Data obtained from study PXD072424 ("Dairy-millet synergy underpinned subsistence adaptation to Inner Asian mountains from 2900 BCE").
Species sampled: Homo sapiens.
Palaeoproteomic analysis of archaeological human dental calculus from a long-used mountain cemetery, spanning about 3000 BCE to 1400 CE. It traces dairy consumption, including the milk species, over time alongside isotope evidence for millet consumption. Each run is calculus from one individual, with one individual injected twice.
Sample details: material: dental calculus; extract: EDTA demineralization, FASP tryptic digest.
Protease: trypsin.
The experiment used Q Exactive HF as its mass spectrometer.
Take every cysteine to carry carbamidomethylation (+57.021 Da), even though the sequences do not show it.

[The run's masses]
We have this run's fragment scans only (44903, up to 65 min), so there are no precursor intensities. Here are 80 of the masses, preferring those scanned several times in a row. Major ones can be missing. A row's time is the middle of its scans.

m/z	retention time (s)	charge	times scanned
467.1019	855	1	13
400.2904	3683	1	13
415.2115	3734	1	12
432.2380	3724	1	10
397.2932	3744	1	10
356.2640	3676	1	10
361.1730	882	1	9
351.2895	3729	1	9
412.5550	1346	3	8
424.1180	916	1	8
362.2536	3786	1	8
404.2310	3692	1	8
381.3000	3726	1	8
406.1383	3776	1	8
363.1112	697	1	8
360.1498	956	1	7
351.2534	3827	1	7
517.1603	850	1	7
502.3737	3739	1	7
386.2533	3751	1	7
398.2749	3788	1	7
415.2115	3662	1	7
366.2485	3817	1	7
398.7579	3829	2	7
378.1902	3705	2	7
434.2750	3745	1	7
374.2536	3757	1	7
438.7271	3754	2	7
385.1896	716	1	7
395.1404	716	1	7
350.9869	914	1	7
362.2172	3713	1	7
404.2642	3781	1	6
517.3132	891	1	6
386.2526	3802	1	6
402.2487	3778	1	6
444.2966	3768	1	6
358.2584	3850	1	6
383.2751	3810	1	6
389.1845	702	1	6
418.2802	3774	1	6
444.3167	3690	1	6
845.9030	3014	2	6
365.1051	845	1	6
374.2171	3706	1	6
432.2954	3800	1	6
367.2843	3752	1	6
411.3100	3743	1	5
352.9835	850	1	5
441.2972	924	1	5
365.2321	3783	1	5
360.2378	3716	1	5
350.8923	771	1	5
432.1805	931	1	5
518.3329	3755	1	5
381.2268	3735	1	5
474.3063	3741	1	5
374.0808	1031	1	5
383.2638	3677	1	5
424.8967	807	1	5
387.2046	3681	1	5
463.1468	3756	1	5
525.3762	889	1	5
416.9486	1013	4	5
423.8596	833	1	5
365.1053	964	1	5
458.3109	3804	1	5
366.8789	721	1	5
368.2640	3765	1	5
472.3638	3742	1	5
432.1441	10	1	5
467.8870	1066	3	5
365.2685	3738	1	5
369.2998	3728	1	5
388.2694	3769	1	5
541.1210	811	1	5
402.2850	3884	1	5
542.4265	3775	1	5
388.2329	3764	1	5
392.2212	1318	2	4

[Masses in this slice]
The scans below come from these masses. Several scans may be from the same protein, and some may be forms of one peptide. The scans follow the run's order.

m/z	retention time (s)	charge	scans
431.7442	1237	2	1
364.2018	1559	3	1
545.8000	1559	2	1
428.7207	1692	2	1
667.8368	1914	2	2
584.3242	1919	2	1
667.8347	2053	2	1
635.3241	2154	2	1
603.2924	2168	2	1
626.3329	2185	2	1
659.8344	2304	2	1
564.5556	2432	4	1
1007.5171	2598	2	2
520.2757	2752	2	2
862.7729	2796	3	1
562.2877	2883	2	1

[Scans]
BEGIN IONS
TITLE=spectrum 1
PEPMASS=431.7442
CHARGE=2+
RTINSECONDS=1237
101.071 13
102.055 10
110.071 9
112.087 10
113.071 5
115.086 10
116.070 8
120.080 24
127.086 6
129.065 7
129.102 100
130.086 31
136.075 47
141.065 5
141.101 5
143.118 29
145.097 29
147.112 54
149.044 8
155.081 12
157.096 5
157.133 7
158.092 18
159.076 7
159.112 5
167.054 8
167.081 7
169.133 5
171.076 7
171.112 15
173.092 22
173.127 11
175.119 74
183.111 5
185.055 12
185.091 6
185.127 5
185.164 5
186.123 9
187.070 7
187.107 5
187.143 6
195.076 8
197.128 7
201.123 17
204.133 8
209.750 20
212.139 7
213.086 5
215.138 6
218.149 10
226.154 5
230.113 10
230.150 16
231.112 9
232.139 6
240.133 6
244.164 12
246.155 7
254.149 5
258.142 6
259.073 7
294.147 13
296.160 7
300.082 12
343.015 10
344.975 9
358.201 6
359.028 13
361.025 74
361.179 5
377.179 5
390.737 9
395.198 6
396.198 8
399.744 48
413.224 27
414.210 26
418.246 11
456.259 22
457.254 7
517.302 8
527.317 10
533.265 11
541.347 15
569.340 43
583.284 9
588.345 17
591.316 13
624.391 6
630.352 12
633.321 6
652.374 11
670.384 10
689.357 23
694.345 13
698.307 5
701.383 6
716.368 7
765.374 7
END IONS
Candidate sequences: none found

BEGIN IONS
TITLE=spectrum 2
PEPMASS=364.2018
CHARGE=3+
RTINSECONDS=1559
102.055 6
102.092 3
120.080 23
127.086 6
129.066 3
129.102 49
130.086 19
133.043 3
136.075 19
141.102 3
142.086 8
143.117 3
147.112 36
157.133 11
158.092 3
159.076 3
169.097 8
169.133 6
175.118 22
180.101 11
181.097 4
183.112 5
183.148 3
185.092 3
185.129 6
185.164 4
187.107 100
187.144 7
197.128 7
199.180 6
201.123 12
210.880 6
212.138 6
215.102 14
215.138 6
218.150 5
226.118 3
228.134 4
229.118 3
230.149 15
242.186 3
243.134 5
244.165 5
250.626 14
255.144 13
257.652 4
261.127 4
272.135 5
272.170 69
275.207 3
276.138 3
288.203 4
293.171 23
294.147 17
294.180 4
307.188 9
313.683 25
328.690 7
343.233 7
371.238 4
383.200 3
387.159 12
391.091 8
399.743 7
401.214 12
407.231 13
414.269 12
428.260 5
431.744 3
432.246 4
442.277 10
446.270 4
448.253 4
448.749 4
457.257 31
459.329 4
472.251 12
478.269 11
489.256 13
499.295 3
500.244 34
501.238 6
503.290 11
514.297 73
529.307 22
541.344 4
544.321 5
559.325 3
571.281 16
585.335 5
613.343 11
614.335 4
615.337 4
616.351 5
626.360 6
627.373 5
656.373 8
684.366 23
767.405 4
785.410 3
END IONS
Candidate sequences:
1) LDRDIALM(+15.99)K	almost certain, 99%
Source protein: Prothrombin (F2, P00734)
Annotated peaks:
| m/z | ion |
|---|---|
| 129.10 | y1-H2O |
| 147.11 | y1 |
| 500.24 | b4 |
| 457.26 | y8-CH4SO++ |
| 684.37 | b6 |
| 130.09 | y1-NH3 |
| 294.15 | y2 |
| 230.15 | y2-CH4SO |
| 250.63 | b4++ |
| 407.23 | y3 |
| 489.26 | y8++ |
| 201.12 | a2 |
| 472.25 | a4 |
| 414.27 | y4-CH4SO |
| 478.27 | y4 |
| 656.37 | a6 |
| 343.23 | y3-CH4SO |
| 399.74 | y7-CH4SO++ |
| 431.74 | y7++ |
| 229.12 | b2 |
| 276.14 | y2-H2O |

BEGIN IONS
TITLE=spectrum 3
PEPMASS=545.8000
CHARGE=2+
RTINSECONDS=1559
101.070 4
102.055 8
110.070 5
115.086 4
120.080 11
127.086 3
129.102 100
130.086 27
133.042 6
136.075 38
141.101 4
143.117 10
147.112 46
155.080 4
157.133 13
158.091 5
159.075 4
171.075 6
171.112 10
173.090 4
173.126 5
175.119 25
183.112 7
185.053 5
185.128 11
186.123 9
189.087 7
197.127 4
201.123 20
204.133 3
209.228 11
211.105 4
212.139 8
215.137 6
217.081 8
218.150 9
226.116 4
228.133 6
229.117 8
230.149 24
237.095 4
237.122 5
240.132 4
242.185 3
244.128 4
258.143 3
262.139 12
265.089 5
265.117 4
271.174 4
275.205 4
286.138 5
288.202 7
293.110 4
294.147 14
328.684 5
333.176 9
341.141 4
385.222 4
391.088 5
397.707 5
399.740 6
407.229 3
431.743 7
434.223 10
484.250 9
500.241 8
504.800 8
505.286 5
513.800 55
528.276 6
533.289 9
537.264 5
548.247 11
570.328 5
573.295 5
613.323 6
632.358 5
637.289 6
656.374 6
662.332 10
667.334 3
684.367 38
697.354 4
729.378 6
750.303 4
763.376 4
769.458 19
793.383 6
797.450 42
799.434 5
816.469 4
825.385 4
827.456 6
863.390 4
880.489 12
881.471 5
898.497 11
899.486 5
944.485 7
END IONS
Same neutral mass as scan 2, in a different charge state and at about the same time. Recurring here: scan 2's b2, b4, b6, y1, y2, y3 and y7++.
Candidate sequences:
1) LDRDIALM(+15.99)K	almost certain, 99%
Source protein: Prothrombin (F2, P00734)
Annotated peaks:
| m/z | ion |
|---|---|
| 129.10 | y1-H2O |
| 513.80 | parent-CH4SO++ |
| 147.11 | y1 |
| 797.45 | b7 |
| 684.37 | b6 |
| 130.09 | y1-NH3 |
| 230.15 | y2-CH4SO |
| 201.12 | a2 |
| 769.46 | a7 |
| 294.15 | y2 |
| 880.49 | b8-CH4SO |
| 229.12 | b2 |
| 500.24 | b4 |
| 944.49 | b8 |
| 431.74 | y7++ |
| 656.37 | a6 |
| 399.74 | y7-CH4SO++ |
| 613.32 | b5 |
| 385.22 | b3 |
| 211.11 | b2-H2O |
| 667.33 | b6-NH3 |
| 407.23 | y3 |

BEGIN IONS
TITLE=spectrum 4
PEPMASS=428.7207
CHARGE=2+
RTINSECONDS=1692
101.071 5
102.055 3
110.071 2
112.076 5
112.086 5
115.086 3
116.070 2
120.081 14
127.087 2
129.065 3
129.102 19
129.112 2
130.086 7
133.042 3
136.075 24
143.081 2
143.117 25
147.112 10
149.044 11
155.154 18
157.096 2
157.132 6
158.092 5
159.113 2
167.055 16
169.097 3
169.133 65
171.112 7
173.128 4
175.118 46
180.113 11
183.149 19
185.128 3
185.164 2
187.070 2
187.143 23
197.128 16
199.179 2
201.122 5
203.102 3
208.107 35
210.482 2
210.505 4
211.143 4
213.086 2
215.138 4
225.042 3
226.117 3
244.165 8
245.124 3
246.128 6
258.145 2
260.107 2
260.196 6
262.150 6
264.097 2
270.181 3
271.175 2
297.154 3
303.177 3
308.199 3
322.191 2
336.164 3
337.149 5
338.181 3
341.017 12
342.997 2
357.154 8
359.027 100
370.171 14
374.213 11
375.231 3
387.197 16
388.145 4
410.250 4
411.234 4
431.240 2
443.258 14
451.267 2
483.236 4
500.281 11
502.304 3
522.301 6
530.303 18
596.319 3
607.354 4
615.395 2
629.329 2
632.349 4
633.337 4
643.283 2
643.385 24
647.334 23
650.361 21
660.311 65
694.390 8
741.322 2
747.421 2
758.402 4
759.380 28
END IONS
Candidate sequences:
1) PVCLPDR	almost certain, 98%
Source protein: Prothrombin (F2, P00734)
Annotated peaks:
| m/z | ion |
|---|---|
| 169.13 | a2 |
| 660.31 | y5 |
| 175.12 | y1 |
| 759.38 | y6 |
| 387.20 | y3 |
| 197.13 | b2 |
| 370.17 | y3-NH3 |
| 500.28 | y4 |
| 357.15 | b3 |
| 158.09 | y1-NH3 |
| 112.09 | immonium R-NH3 |
| 133.04 | immonium C(cam) |
| 643.28 | y5-NH3 |
| 129.11 | immonium R |

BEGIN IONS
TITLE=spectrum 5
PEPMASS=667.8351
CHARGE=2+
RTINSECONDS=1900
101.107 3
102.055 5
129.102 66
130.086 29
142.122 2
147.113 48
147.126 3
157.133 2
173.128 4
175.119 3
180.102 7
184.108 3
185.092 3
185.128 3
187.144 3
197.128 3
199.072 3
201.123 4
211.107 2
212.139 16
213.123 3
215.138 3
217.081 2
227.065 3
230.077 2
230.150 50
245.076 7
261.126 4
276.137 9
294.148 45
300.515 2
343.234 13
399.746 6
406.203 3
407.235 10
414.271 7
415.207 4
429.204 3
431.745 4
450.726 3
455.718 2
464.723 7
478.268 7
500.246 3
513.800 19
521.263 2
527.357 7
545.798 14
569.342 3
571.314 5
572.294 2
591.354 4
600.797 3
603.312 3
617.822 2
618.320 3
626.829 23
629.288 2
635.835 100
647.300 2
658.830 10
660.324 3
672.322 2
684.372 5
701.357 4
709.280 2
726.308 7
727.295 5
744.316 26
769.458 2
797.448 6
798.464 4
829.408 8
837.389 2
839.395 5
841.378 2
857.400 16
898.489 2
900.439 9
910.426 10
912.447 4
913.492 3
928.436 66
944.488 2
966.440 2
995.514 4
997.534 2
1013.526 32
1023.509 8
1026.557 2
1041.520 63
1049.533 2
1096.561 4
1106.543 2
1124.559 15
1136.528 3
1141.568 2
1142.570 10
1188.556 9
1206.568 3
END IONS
Compared with scan 3, the neutral mass is about 244.07 Da heavier. Shared peaks include scan 3's y1, y2, y3 and y7++. Shifted by that mass: scan 3's b3 to 629.29 (b5 here), b4 to 744.32 (b6 here), b5 to 857.40 (b7 here), b6 to 928.44 (b8 here), b7 to 1041.52 (b9 here).
Candidate sequences:
1) EN(+0.98)LDRDIALM(+15.99)K	almost certain, 99%
Source protein: Prothrombin (F2, P00734)
Annotated peaks:
| m/z | ion |
|---|---|
| 635.84 | parent-CH4SO++ |
| 928.44 | b8 |
| 129.10 | y1-H2O |
| 1041.52 | b9 |
| 230.15 | y2-CH4SO |
| 147.11 | y1 |
| 294.15 | y2 |
| 1013.53 | a9 |
| 130.09 | y1-NH3 |
| 744.32 | b6 |
| 513.80 | y9-CH4SO++ |
| 857.40 | b7 |
| 1124.56 | b10-CH4SO |
| 545.80 | y9++ |
| 343.23 | y3-CH4SO |
| 910.43 | b8-H2O |
| 658.83 | parent-H2O++ |
| 407.24 | y3 |
| 900.44 | a8 |
| 1188.56 | b10 |
| 276.14 | y2-H2O |
| 829.41 | a7 |
| 1023.51 | b9-H2O |
| 464.72 | b8++ |
| 478.27 | y4 |
| 245.08 | b2 |
| 414.27 | y4-CH4SO |
| 527.36 | y5-CH4SO |
| 726.31 | b6-H2O |
| 399.75 | y7-CH4SO++ |
| 839.40 | b7-H2O |
| 571.31 | y10-CH4SO++ |
| 102.06 | a1 |
| 727.30 | b6-NH3 |
| 591.35 | y5 |
| 261.13 | int(LM(+15.99)) |
| 431.75 | y7++ |
| 185.13 | int(IA) |
| 101.11 | immonium K |
| 227.07 | b2-H2O |
| 500.25 | int(N(+0.98)LDR) |
| 429.20 | b7++ |
| 603.31 | y10++ |
| 455.72 | b8-H2O++ |
| 629.29 | b5 |
| 217.08 | a2 |
| 157.13 | int(IA-CO) |
| 521.26 | b9++ |

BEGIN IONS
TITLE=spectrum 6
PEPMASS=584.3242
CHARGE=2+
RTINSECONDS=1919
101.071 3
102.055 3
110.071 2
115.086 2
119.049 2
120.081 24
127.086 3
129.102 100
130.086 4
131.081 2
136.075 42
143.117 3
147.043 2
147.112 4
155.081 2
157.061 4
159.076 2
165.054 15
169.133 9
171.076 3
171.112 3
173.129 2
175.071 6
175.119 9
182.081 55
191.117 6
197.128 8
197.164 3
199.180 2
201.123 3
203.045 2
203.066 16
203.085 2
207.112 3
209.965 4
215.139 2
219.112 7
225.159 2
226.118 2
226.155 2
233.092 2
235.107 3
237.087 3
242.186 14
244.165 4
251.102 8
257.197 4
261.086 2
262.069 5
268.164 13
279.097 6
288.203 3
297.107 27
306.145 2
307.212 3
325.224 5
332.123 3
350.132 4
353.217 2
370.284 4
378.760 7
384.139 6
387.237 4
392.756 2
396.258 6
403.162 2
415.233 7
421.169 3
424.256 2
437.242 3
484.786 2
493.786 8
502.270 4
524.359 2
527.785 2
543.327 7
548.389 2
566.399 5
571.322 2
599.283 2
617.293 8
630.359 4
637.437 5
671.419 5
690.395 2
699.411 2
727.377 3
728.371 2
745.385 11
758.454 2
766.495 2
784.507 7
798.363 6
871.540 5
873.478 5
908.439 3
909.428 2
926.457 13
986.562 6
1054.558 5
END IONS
Candidate sequences:
1) LKKPVAFSDY	almost certain, 99%
Source protein: Prothrombin (F2, P00734)
Annotated peaks:
| m/z | ion |
|---|---|
| 182.08 | y1 |
| 136.08 | immonium Y |
| 297.11 | y2 |
| 120.08 | immonium F |
| 242.19 | b2 |
| 268.16 | int(PVA) |
| 926.46 | y8 |
| 493.79 | b9++ |
| 617.29 | int(PVAFSD) |
| 784.51 | b7 |
| 415.23 | int(PVAF) |
| 798.36 | y7 |
| 384.14 | y3 |
| 986.56 | b9 |
| 279.10 | y2-H2O |
| 396.26 | int(KPVA) |
| 637.44 | b6 |
| 325.22 | int(KPV) |
| 871.54 | b8 |
| 566.40 | b5 |
| 1054.56 | y9 |
| 350.13 | int(FSD) |
| 370.28 | b3 |
| 908.44 | y8-H2O |
| 421.17 | int(AFSD) |
| 332.12 | int(FSD-H2O) |
| 527.79 | y9++ |
| 392.76 | b7++ |
| 306.15 | int(AFS) |
| 909.43 | y8-NH3 |
| 225.16 | b2-NH3 |
| 484.79 | b9-H2O++ |
| 548.39 | b5-H2O |
| 766.50 | b7-H2O |

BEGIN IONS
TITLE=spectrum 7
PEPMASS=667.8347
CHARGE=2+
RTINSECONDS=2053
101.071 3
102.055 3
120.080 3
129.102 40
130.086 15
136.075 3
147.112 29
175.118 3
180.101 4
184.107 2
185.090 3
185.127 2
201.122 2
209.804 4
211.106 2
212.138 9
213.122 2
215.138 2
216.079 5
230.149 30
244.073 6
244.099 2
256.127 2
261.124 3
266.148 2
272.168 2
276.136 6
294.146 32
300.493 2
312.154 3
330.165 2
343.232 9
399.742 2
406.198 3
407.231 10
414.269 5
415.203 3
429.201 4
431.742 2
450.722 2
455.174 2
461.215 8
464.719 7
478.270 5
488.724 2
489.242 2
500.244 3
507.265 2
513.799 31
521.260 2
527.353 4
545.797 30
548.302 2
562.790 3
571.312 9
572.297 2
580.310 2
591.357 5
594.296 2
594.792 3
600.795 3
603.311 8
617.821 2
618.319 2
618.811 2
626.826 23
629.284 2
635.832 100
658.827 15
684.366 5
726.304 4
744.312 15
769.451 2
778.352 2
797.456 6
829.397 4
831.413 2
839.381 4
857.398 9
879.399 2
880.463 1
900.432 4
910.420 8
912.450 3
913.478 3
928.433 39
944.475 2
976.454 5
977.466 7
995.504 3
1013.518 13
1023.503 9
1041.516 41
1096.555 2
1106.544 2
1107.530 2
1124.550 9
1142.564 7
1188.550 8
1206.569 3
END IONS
The same precursor as scan 5, but 3 min later. The peaks in common include scan 5's y1, y2, y3, y4, y5, y7++, y9++ and y10++.
Candidate sequences:
1) EN(+0.98)LDRDIALM(+15.99)K	almost certain, 99%
Source protein: Prothrombin (F2, P00734)
Annotated peaks:
| m/z | ion |
|---|---|
| 635.83 | parent-CH4SO++ |
| 1041.52 | b9 |
| 129.10 | y1-H2O |
| 928.43 | b8 |
| 294.15 | y2 |
| 513.80 | y9-CH4SO++ |
| 230.15 | y2-CH4SO |
| 545.80 | y9++ |
| 147.11 | y1 |
| 744.31 | b6 |
| 658.83 | parent-H2O++ |
| 130.09 | y1-NH3 |
| 1013.52 | a9 |
| 407.23 | y3 |
| 1124.55 | b10-CH4SO |
| 857.40 | b7 |
| 1023.50 | b9-H2O |
| 571.31 | y10-CH4SO++ |
| 343.23 | y3-CH4SO |
| 1188.55 | b10 |
| 910.42 | b8-H2O |
| 603.31 | y10++ |
| 464.72 | b8++ |
| 276.14 | y2-H2O |
| 478.27 | y4 |
| 591.36 | y5 |
| 414.27 | y4-CH4SO |
| 527.35 | y5-CH4SO |
| 839.38 | b7-H2O |
| 900.43 | a8 |
| 429.20 | b7++ |
| 829.40 | a7 |
| 726.30 | b6-H2O |
| 102.06 | a1 |
| 500.24 | int(N(+0.98)LDR) |
| 261.12 | int(LM(+15.99)) |
| 594.79 | y10-NH3++ |
| 521.26 | b9++ |
| 431.74 | y7++ |
| 455.17 | b4-H2O |
| 399.74 | y7-CH4SO++ |
| 629.28 | b5 |
| 330.17 | a3 |
| 185.13 | int(IA) |

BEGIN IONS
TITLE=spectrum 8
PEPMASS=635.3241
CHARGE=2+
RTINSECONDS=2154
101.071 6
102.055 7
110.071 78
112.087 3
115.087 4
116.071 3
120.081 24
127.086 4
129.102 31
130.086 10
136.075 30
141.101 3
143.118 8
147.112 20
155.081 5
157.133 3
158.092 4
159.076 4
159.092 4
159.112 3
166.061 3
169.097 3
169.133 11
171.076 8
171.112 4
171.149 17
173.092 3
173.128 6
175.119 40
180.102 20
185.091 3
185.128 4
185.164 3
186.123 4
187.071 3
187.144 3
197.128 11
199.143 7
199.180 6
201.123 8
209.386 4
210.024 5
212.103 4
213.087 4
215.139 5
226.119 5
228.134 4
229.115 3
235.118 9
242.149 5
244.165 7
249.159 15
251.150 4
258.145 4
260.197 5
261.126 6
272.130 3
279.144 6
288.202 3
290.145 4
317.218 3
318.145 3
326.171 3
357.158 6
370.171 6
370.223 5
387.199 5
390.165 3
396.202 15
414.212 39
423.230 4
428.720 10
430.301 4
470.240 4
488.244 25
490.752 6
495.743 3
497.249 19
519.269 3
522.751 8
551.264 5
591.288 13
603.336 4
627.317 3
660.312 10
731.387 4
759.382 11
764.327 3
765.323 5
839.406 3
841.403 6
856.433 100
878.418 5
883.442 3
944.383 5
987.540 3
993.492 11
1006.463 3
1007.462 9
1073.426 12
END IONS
Relative to scan 4, the neutral mass is about 413.21 Da heavier. The peaks in common include scan 4's y1, y3, y5 and y6.
Candidate sequences:
1) YIHPVCLPDR	almost certain, 99%
Source protein: Prothrombin (F2, P00734)
Annotated peaks:
| m/z | ion |
|---|---|
| 856.43 | y7 |
| 110.07 | immonium H |
| 175.12 | y1 |
| 414.21 | b3 |
| 136.08 | immonium Y |
| 488.24 | y8-H2O++ |
| 497.25 | y8++ |
| 396.20 | b3-H2O |
| 249.16 | a2 |
| 197.13 | int(PV) |
| 993.49 | y8 |
| 759.38 | y6 |
| 169.13 | int(PV-CO) |
| 428.72 | y7++ |
| 660.31 | y5 |
| 235.12 | int(HP) |
| 357.16 | int(PVC) |
| 370.17 | y3-NH3 |
| 490.75 | b8++ |
| 387.20 | y3 |
| 158.09 | y1-NH3 |
| 470.24 | int(PVCL) |
| 213.09 | int(PD) |
| 251.15 | int(IH) |
| 290.15 | y2 |
| 112.09 | immonium R-NH3 |
| 839.41 | y7-NH3 |
| 326.17 | int(LPD) |
| 185.09 | int(PD-CO) |
| 883.44 | b7 |

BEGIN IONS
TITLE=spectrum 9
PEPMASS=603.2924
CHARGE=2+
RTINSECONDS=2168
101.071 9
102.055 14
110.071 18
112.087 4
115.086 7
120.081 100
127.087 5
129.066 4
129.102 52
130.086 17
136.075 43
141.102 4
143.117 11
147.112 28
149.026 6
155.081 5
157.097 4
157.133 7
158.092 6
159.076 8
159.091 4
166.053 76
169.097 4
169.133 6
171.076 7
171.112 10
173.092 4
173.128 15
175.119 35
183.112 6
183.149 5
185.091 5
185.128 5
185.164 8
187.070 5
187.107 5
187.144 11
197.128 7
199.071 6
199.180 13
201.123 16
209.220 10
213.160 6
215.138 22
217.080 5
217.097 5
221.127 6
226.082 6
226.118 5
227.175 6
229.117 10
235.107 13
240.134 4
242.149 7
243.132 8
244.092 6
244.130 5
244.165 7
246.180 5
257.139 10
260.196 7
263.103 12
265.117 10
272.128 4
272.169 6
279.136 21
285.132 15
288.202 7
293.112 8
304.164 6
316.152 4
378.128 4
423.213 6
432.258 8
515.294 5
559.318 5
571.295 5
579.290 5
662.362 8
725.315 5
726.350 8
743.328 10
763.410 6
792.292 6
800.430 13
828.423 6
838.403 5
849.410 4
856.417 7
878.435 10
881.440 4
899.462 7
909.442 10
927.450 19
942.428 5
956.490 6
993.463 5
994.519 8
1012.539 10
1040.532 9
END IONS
Candidate sequences:
1) ENLDRDIALM(+15.99)	almost certain, 99%
Source protein: Prothrombin (F2, P00734)
Annotated peaks:
| m/z | ion |
|---|---|
| 166.05 | y1 |
| 215.14 | y2-CH4SO |
| 279.14 | y2 |
| 927.45 | b8 |
| 102.06 | a1 |
| 909.44 | b8-H2O |
| 743.33 | b6 |
| 1012.54 | a9 |
| 1040.53 | b9 |
| 899.46 | a8 |
| 856.42 | b7 |
| 244.09 | b2 |
| 226.08 | b2-H2O |
| 828.42 | a7 |
| 725.32 | b6-H2O |
| 838.40 | b7-H2O |
| 571.30 | parent-CH4SO++ |
| 112.09 | immonium R-NH3 |
| 849.41 | y7 |

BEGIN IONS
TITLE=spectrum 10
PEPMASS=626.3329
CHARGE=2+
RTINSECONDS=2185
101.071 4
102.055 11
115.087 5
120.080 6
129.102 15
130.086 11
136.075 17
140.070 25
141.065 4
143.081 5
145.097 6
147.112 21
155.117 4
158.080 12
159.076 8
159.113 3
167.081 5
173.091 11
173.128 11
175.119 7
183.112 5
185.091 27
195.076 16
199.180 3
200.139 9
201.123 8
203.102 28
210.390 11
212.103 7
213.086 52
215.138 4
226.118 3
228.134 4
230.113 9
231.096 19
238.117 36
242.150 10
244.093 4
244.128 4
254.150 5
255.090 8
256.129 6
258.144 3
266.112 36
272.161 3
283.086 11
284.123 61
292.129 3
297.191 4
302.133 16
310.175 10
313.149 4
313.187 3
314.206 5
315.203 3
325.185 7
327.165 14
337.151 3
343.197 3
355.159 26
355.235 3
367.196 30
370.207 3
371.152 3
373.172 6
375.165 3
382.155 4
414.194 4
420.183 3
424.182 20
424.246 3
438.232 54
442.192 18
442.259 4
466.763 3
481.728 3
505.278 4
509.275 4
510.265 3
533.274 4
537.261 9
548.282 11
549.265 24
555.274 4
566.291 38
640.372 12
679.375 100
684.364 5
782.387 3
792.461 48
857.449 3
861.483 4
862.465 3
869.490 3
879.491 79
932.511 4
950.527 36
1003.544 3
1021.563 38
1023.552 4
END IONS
Candidate sequences:
1) ETAASLLQAGYK	almost certain, 99%
Source protein: Prothrombin (F2, P00734)
Annotated peaks:
| m/z | ion |
|---|---|
| 679.38 | y6 |
| 879.49 | y8 |
| 284.12 | b3-H2O |
| 438.23 | y4 |
| 213.09 | b2-H2O |
| 792.46 | y7 |
| 1021.56 | y10 |
| 566.29 | y5 |
| 950.53 | y9 |
| 367.20 | y3 |
| 203.10 | a2 |
| 355.16 | b4-H2O |
| 549.27 | y5-NH3 |
| 147.11 | y1 |
| 231.10 | b2 |
| 442.19 | b5-H2O |
| 136.08 | immonium Y |
| 302.13 | b3 |
| 129.10 | y1-H2O |
| 173.13 | int(SL-CO) |
| 102.06 | a1 |
| 173.09 | int(TA) |
| 130.09 | y1-NH3 |
| 310.18 | y2 |
| 242.15 | int(LQ) |
| 230.11 | int(AAS) |
| 159.08 | int(AS) |
| 201.12 | int(SL) |
| 212.10 | int(AAS-H2O) |
| 145.10 | int(TA-CO) |
| 373.17 | b4 |
| 254.15 | int(ASL-H2O) |
| 115.09 | int(AA-CO) |
| 143.08 | int(AA) |
| 183.11 | int(SL-H2O) |
| 314.21 | int(SLL) |
| 101.07 | immonium Q |
| 244.13 | int(TAA) |
| 555.27 | b6-H2O |
| 932.51 | y9-H2O |
| 861.48 | y8-H2O |
| 141.07 | int(AS-H2O) |
| 355.24 | int(LLQ) |
| 370.21 | int(LQAG) |
| 272.16 | int(ASL) |
| 420.18 | int(QAGY) |
| 292.13 | int(AGY) |
| 313.19 | int(LQA) |
| 862.47 | y8-NH3 |
| 343.20 | int(AASL) |
| 466.76 | y9-H2O++ |
| 1003.54 | y10-H2O |
| 226.12 | int(TAA-H2O) |

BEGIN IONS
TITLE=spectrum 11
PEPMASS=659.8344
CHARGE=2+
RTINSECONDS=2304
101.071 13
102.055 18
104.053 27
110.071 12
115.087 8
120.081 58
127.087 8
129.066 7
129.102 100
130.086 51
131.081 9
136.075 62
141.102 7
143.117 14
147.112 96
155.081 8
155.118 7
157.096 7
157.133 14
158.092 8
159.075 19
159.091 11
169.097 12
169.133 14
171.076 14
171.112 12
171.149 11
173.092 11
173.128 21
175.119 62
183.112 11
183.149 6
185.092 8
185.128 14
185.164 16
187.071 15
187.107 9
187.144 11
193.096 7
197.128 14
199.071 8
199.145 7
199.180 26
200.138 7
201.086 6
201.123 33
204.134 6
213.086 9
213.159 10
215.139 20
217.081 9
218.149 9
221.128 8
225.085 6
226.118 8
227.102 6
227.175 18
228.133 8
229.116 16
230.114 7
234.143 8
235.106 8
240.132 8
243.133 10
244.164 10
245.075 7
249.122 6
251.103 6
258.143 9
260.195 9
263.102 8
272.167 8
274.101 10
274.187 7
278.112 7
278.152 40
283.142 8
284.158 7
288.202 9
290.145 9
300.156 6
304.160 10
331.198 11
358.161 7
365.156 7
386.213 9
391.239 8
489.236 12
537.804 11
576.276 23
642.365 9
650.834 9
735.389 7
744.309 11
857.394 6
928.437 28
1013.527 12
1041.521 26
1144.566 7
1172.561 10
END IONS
Relative to scan 7, the neutral mass is about 16.00 Da lighter. Shared peaks include that scan's b6, b7, b8, b9 and y1. Moved by the same mass, divided by the ion's charge: scan 7's b10 to 1172.56, y2 to 278.15, y3 to 391.24, y9++ to 537.80.
Candidate sequences:
1) EN(+0.98)LDRDIALMK	almost certain, 98%
Source protein: Prothrombin (F2, P00734)
Annotated peaks:
| m/z | ion |
|---|---|
| 129.10 | y1-H2O |
| 147.11 | y1 |
| 130.09 | y1-NH3 |
| 278.15 | y2 |
| 928.44 | b8 |
| 104.05 | immonium M |
| 1041.52 | b9 |
| 102.06 | a1 |
| 1013.53 | a9 |
| 744.31 | b6 |
| 537.80 | y9++ |
| 1172.56 | b10 |
| 650.83 | parent-H2O++ |
| 217.08 | a2 |
| 391.24 | y3 |
| 245.08 | b2 |
| 1144.57 | a10 |
| 358.16 | b3 |
| 857.39 | b7 |
| 300.16 | int(DIA) |

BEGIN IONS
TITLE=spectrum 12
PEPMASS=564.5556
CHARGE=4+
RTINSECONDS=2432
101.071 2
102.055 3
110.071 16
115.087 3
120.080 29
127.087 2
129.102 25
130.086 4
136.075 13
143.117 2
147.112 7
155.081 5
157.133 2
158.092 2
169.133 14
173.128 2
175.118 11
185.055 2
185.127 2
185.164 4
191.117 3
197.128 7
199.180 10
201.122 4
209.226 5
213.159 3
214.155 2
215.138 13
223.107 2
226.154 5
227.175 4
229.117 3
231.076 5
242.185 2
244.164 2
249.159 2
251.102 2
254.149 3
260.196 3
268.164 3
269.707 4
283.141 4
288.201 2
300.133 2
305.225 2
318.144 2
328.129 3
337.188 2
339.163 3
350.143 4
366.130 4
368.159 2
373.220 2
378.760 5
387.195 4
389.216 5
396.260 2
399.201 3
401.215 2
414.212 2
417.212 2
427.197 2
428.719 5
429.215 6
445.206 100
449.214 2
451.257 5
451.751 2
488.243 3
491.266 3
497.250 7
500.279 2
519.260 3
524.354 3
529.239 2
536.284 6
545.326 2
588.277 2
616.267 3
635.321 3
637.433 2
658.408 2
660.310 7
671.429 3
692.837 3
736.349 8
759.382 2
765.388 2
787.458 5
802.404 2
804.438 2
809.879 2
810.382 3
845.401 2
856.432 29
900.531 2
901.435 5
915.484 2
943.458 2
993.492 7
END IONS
Compared with scan 8, the neutral mass is about 985.56 Da heavier. Shared peaks include scan 8's y1, y3, y5, y6, y7, y7++, y8 and y8++.
Candidate sequences:
1) LKKPVAFSDYIHPVCLPDR	almost certain, 99%
Source protein: Prothrombin (F2, P00734)
Annotated peaks:
| m/z | ion |
|---|---|
| 120.08 | immonium F |
| 856.43 | y7 |
| 110.07 | immonium H |
| 136.08 | immonium Y |
| 175.12 | y1 |
| 736.35 | y12++ |
| 497.25 | y8++ |
| 993.49 | y8 |
| 660.31 | y5 |
| 536.28 | y18++++ |
| 428.72 | y7++ |
| 387.20 | y3 |
| 366.13 | int(SDY) |
| 692.84 | y11++ |
| 268.16 | int(PVA) |
| 488.24 | y8-H2O++ |
| 635.32 | y10++ |
| 810.38 | y13++ iso1 |
| 759.38 | y6 |
| 500.28 | y4 |
| 845.40 | y14++ |
| 414.21 | int(YIH) |
| 809.88 | y13++ |
| 943.46 | y16++ |
| 396.26 | int(KPVA) |
| 242.19 | b2 |
| 158.09 | y1-NH3 |
| 637.43 | b6 |
| 529.24 | int(DYIH) |

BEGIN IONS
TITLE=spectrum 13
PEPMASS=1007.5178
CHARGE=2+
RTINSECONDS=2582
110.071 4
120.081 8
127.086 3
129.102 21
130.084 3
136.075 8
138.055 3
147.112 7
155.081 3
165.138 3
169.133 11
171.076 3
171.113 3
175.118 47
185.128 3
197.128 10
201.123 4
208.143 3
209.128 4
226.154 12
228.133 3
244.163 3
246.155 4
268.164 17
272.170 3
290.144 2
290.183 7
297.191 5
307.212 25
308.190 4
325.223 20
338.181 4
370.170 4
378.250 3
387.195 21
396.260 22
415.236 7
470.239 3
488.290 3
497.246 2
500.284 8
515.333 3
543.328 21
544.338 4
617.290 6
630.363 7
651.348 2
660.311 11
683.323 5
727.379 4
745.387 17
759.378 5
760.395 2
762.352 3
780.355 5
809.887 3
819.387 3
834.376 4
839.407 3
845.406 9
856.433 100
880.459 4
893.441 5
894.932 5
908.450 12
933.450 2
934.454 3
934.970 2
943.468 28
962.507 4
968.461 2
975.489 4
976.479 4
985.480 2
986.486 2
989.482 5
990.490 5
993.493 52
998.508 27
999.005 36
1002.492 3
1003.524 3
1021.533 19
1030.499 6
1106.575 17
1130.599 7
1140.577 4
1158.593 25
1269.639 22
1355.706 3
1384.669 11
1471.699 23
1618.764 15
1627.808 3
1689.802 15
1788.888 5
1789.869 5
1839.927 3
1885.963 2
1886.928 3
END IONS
Against scan 12, the neutral mass is about 241.17 Da lighter. Shared peaks include that scan's y5, y6, y7, y8, y8++, y13++, y14++ and y16++. Shifted by that mass: that scan's b6 to 396.26 (b4 here).
Candidate sequences:
1) KPVAFSDYIHPVCLPDR	almost certain, 99%
Source protein: Prothrombin (F2, P00734)
Annotated peaks:
| m/z | ion |
|---|---|
| 856.43 | y7 |
| 993.49 | y8 |
| 175.12 | y1 |
| 999.01 | parent-NH3++ |
| 943.47 | y16++ |
| 998.51 | parent-H2O++ |
| 1158.59 | b10 |
| 307.21 | b3-H2O |
| 1471.70 | y12 |
| 1269.64 | y10 |
| 396.26 | b4 |
| 543.33 | b5 |
| 387.20 | y3 |
| 325.22 | b3 |
| 1021.53 | b9 |
| 745.39 | b7 |
| 1106.58 | y9 |
| 268.16 | int(PVA) |
| 1618.76 | y13 |
| 1689.80 | y14 |
| 226.15 | b2 |
| 908.45 | b8 |
| 660.31 | y5 |
| 169.13 | int(PV-CO) |
| 1384.67 | y11 |
| 197.13 | int(PV) |
| 845.41 | y14++ |
| 136.08 | immonium Y |
| 500.28 | y4 |
| 120.08 | immonium F |
| 630.36 | b6 |
| 1130.60 | a10 |
| 415.24 | int(PVAF) |
| 617.29 | int(PVAFSD) |
| 894.93 | y15++ |
| 759.38 | y6 |
| 1140.58 | b10-H2O |
| 727.38 | b7-H2O |
| 370.17 | y3-NH3 |
| 975.49 | y8-H2O |
| 110.07 | immonium H |
| 880.46 | a8 |
| 209.13 | b2-NH3 |
| 934.45 | y16-H2O++ |
| 1003.52 | b9-H2O |
| 809.89 | y13++ |
| 515.33 | a5 |
| 378.25 | b4-H2O |
| 839.41 | y7-NH3 |
| 171.11 | int(VA) |
| 470.24 | int(PVCL) |
| 208.14 | b2-H2O |
| 290.14 | y2 |
| 497.25 | y8++ |

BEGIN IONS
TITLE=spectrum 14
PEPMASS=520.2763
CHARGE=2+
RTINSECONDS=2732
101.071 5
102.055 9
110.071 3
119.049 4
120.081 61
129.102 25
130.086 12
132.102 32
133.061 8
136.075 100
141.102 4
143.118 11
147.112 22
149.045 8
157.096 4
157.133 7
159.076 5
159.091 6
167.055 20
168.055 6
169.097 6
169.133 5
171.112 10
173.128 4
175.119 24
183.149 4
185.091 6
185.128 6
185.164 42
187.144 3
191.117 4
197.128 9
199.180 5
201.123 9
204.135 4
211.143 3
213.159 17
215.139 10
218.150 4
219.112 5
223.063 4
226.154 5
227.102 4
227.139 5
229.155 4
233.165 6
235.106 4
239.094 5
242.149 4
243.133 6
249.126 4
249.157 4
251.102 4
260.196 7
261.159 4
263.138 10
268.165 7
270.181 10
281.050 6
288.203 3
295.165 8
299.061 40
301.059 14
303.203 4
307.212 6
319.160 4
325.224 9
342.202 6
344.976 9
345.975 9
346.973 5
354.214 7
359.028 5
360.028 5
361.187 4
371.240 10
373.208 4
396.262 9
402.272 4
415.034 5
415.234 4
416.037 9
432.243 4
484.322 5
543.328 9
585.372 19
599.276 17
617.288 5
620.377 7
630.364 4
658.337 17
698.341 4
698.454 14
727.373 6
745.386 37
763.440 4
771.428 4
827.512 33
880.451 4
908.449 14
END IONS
Relative to scan 13, the neutral mass is about 974.48 Da lighter. Recurring here: scan 13's b2, b3, b4, b5, b6, b7 and b8. Shifted by that mass: scan 13's y10 to 295.17 (y2 here).
Candidate sequences:
1) KPVAFSDYI	almost certain, 99%
Source protein: Prothrombin (F2, P00734)
Annotated peaks:
| m/z | ion |
|---|---|
| 136.08 | immonium Y |
| 120.08 | immonium F |
| 745.39 | b7 |
| 132.10 | y1 |
| 908.45 | b8 |
| 396.26 | b4 |
| 543.33 | b5 |
| 325.22 | b3 |
| 295.17 | y2 |
| 268.17 | int(PVA) |
| 727.37 | b7-H2O |
| 307.21 | b3-H2O |
| 226.15 | b2 |
| 617.29 | int(PVAFSD) |
| 630.36 | b6 |
| 415.23 | int(PVAF) |
| 880.45 | a8 |

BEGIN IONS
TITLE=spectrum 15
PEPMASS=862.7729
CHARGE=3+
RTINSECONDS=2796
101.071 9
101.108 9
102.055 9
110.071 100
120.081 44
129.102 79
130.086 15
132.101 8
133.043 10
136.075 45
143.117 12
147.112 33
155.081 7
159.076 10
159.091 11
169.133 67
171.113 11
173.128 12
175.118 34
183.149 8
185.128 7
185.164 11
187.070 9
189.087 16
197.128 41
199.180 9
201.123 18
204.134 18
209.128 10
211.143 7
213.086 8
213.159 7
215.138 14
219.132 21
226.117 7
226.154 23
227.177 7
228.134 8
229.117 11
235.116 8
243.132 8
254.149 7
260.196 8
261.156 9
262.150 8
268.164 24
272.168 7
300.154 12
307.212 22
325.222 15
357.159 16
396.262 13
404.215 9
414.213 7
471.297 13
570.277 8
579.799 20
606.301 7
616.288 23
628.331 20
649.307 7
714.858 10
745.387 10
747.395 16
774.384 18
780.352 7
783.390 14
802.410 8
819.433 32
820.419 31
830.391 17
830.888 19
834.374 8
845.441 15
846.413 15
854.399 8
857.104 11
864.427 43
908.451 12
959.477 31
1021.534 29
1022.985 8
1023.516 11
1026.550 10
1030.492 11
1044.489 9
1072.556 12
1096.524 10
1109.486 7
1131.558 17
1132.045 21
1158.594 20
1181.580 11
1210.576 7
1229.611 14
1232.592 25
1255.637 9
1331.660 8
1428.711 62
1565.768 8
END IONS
Compared with scan 13, the neutral mass is about 572.28 Da heavier. Recurring here: that scan's b2, b3, b4, b7, b8, b9 and b10. Moved by the same mass: that scan's y1 to 747.40 (y7 here), y3 to 959.48 (y9 here), y4 to 1072.56 (y10 here), y5 to 1232.59 (y11 here), y6 to 1331.66 (y12 here).
Candidate sequences:
1) KPVAFSDYIHPVCLPDRETAASL	almost certain, 99%
Source protein: Prothrombin (F2, P00734)
Annotated peaks:
| m/z | ion |
|---|---|
| 110.07 | immonium H |
| 169.13 | int(PV-CO) |
| 1428.71 | y13 |
| 136.08 | immonium Y |
| 120.08 | immonium F |
| 197.13 | int(PV) |
| 959.48 | y9 |
| 1021.53 | b9 |
| 1232.59 | y11 |
| 268.16 | int(PVA) |
| 226.15 | b2 |
| 307.21 | b3-H2O |
| 219.13 | y2 |
| 579.80 | b10++ |
| 628.33 | b11++ |
| 1158.59 | b10 |
| 201.12 | y2-H2O |
| 774.38 | y14-H2O++ |
| 1131.56 | y20++ |
| 747.40 | y7 |
| 357.16 | int(PVC) |
| 325.22 | b3 |
| 783.39 | y14++ |
| 1229.61 | y22++ |
| 396.26 | b4 |
| 908.45 | b8 |
| 1072.56 | y10 |
| 143.12 | int(VA-CO) |
| 171.11 | int(VA) |
| 857.10 | parent-NH3+++ |
| 209.13 | b2-NH3 |
| 714.86 | y13++ |
| 159.08 | int(AS) |
| 133.04 | immonium C(cam) |
| 745.39 | b7 |
| 1255.64 | b11 |
| 101.11 | a1 |
| 102.06 | immonium E |
| 1565.77 | y14 |
| 183.15 | int(LP-CO) |
| 1331.66 | y12 |
| 132.10 | y1 |
| 235.12 | int(HP) |
| 213.09 | int(PD) |
| 414.21 | int(YIH) |
| 211.14 | int(LP) |
| 272.17 | b5++ |

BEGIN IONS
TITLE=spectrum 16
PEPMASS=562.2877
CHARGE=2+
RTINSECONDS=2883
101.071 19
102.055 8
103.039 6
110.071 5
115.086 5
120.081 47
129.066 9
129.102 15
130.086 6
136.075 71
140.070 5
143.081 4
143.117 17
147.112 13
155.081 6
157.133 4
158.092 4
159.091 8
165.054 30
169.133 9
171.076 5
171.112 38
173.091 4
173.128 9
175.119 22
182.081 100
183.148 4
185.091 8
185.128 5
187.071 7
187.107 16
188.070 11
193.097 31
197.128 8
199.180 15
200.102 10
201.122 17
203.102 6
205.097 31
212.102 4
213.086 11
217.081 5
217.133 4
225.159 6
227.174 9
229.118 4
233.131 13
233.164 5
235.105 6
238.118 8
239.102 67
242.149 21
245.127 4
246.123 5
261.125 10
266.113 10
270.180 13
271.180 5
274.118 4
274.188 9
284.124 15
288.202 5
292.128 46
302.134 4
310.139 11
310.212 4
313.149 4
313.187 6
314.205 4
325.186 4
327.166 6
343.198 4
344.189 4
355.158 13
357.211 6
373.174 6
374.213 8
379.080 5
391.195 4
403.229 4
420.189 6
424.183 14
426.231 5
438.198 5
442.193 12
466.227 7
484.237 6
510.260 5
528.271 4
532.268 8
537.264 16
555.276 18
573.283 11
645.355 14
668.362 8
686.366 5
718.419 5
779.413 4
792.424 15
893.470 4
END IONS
Against scan 10, the neutral mass is about 128.09 Da lighter. Recurring here: that scan's b3 and b4. Moved by the same mass: scan 10's y2 to 182.08 (y1 here), y3 to 239.10 (y2 here), y4 to 310.14 (y3 here), y5 to 438.20 (y4 here), y10 to 893.47 (y9 here).
Candidate sequences:
1) ETAASLLQAGY	almost certain, 99%
Source protein: Prothrombin (F2, P00734)
Annotated peaks:
| m/z | ion |
|---|---|
| 182.08 | y1 |
| 136.08 | immonium Y |
| 239.10 | y2 |
| 292.13 | y3-H2O |
| 101.07 | immonium Q |
| 555.28 | b6-H2O |
| 284.12 | b3-H2O |
| 355.16 | b4-H2O |
| 442.19 | b5-H2O |
| 310.14 | y3 |
| 573.28 | b6 |
| 213.09 | b2-H2O |
| 668.36 | b7-H2O |
| 102.06 | a1 |
| 420.19 | y4-H2O |
| 313.19 | int(LQA) |
| 373.17 | b4 |
| 203.10 | a2 |
| 686.37 | b7 |
| 438.20 | y4 |
| 302.13 | b3 |
| 893.47 | y9 |
| 314.21 | int(SLL) |
| 343.20 | int(AASL) |

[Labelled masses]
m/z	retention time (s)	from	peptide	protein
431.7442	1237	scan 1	no label	-
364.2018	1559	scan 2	LDRDIALM(+15.99)K	F2
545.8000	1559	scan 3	LDRDIALM(+15.99)K	F2
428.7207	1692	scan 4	PVCLPDR	F2
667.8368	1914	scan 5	EN(+0.98)LDRDIALM(+15.99)K	F2
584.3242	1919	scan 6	LKKPVAFSDY	F2
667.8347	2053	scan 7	EN(+0.98)LDRDIALM(+15.99)K	F2
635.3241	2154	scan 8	YIHPVCLPDR	F2
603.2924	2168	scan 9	ENLDRDIALM(+15.99)	F2
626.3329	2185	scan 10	ETAASLLQAGYK	F2
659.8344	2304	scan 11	EN(+0.98)LDRDIALMK	F2
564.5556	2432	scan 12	LKKPVAFSDYIHPVCLPDR	F2
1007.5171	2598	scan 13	KPVAFSDYIHPVCLPDR	F2
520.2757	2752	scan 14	KPVAFSDYI	F2
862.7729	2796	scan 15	KPVAFSDYIHPVCLPDRETAASL	F2
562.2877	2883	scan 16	ETAASLLQAGY	F2

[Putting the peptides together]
- Scans 2, 3, 4, 5, 6, 7, 8, 9, 10, 11, 12, 13, 14, 15 and 16: 12 peptides of Prothrombin (F2, P00734). These scans cover residues 457-498 of its 622 residues.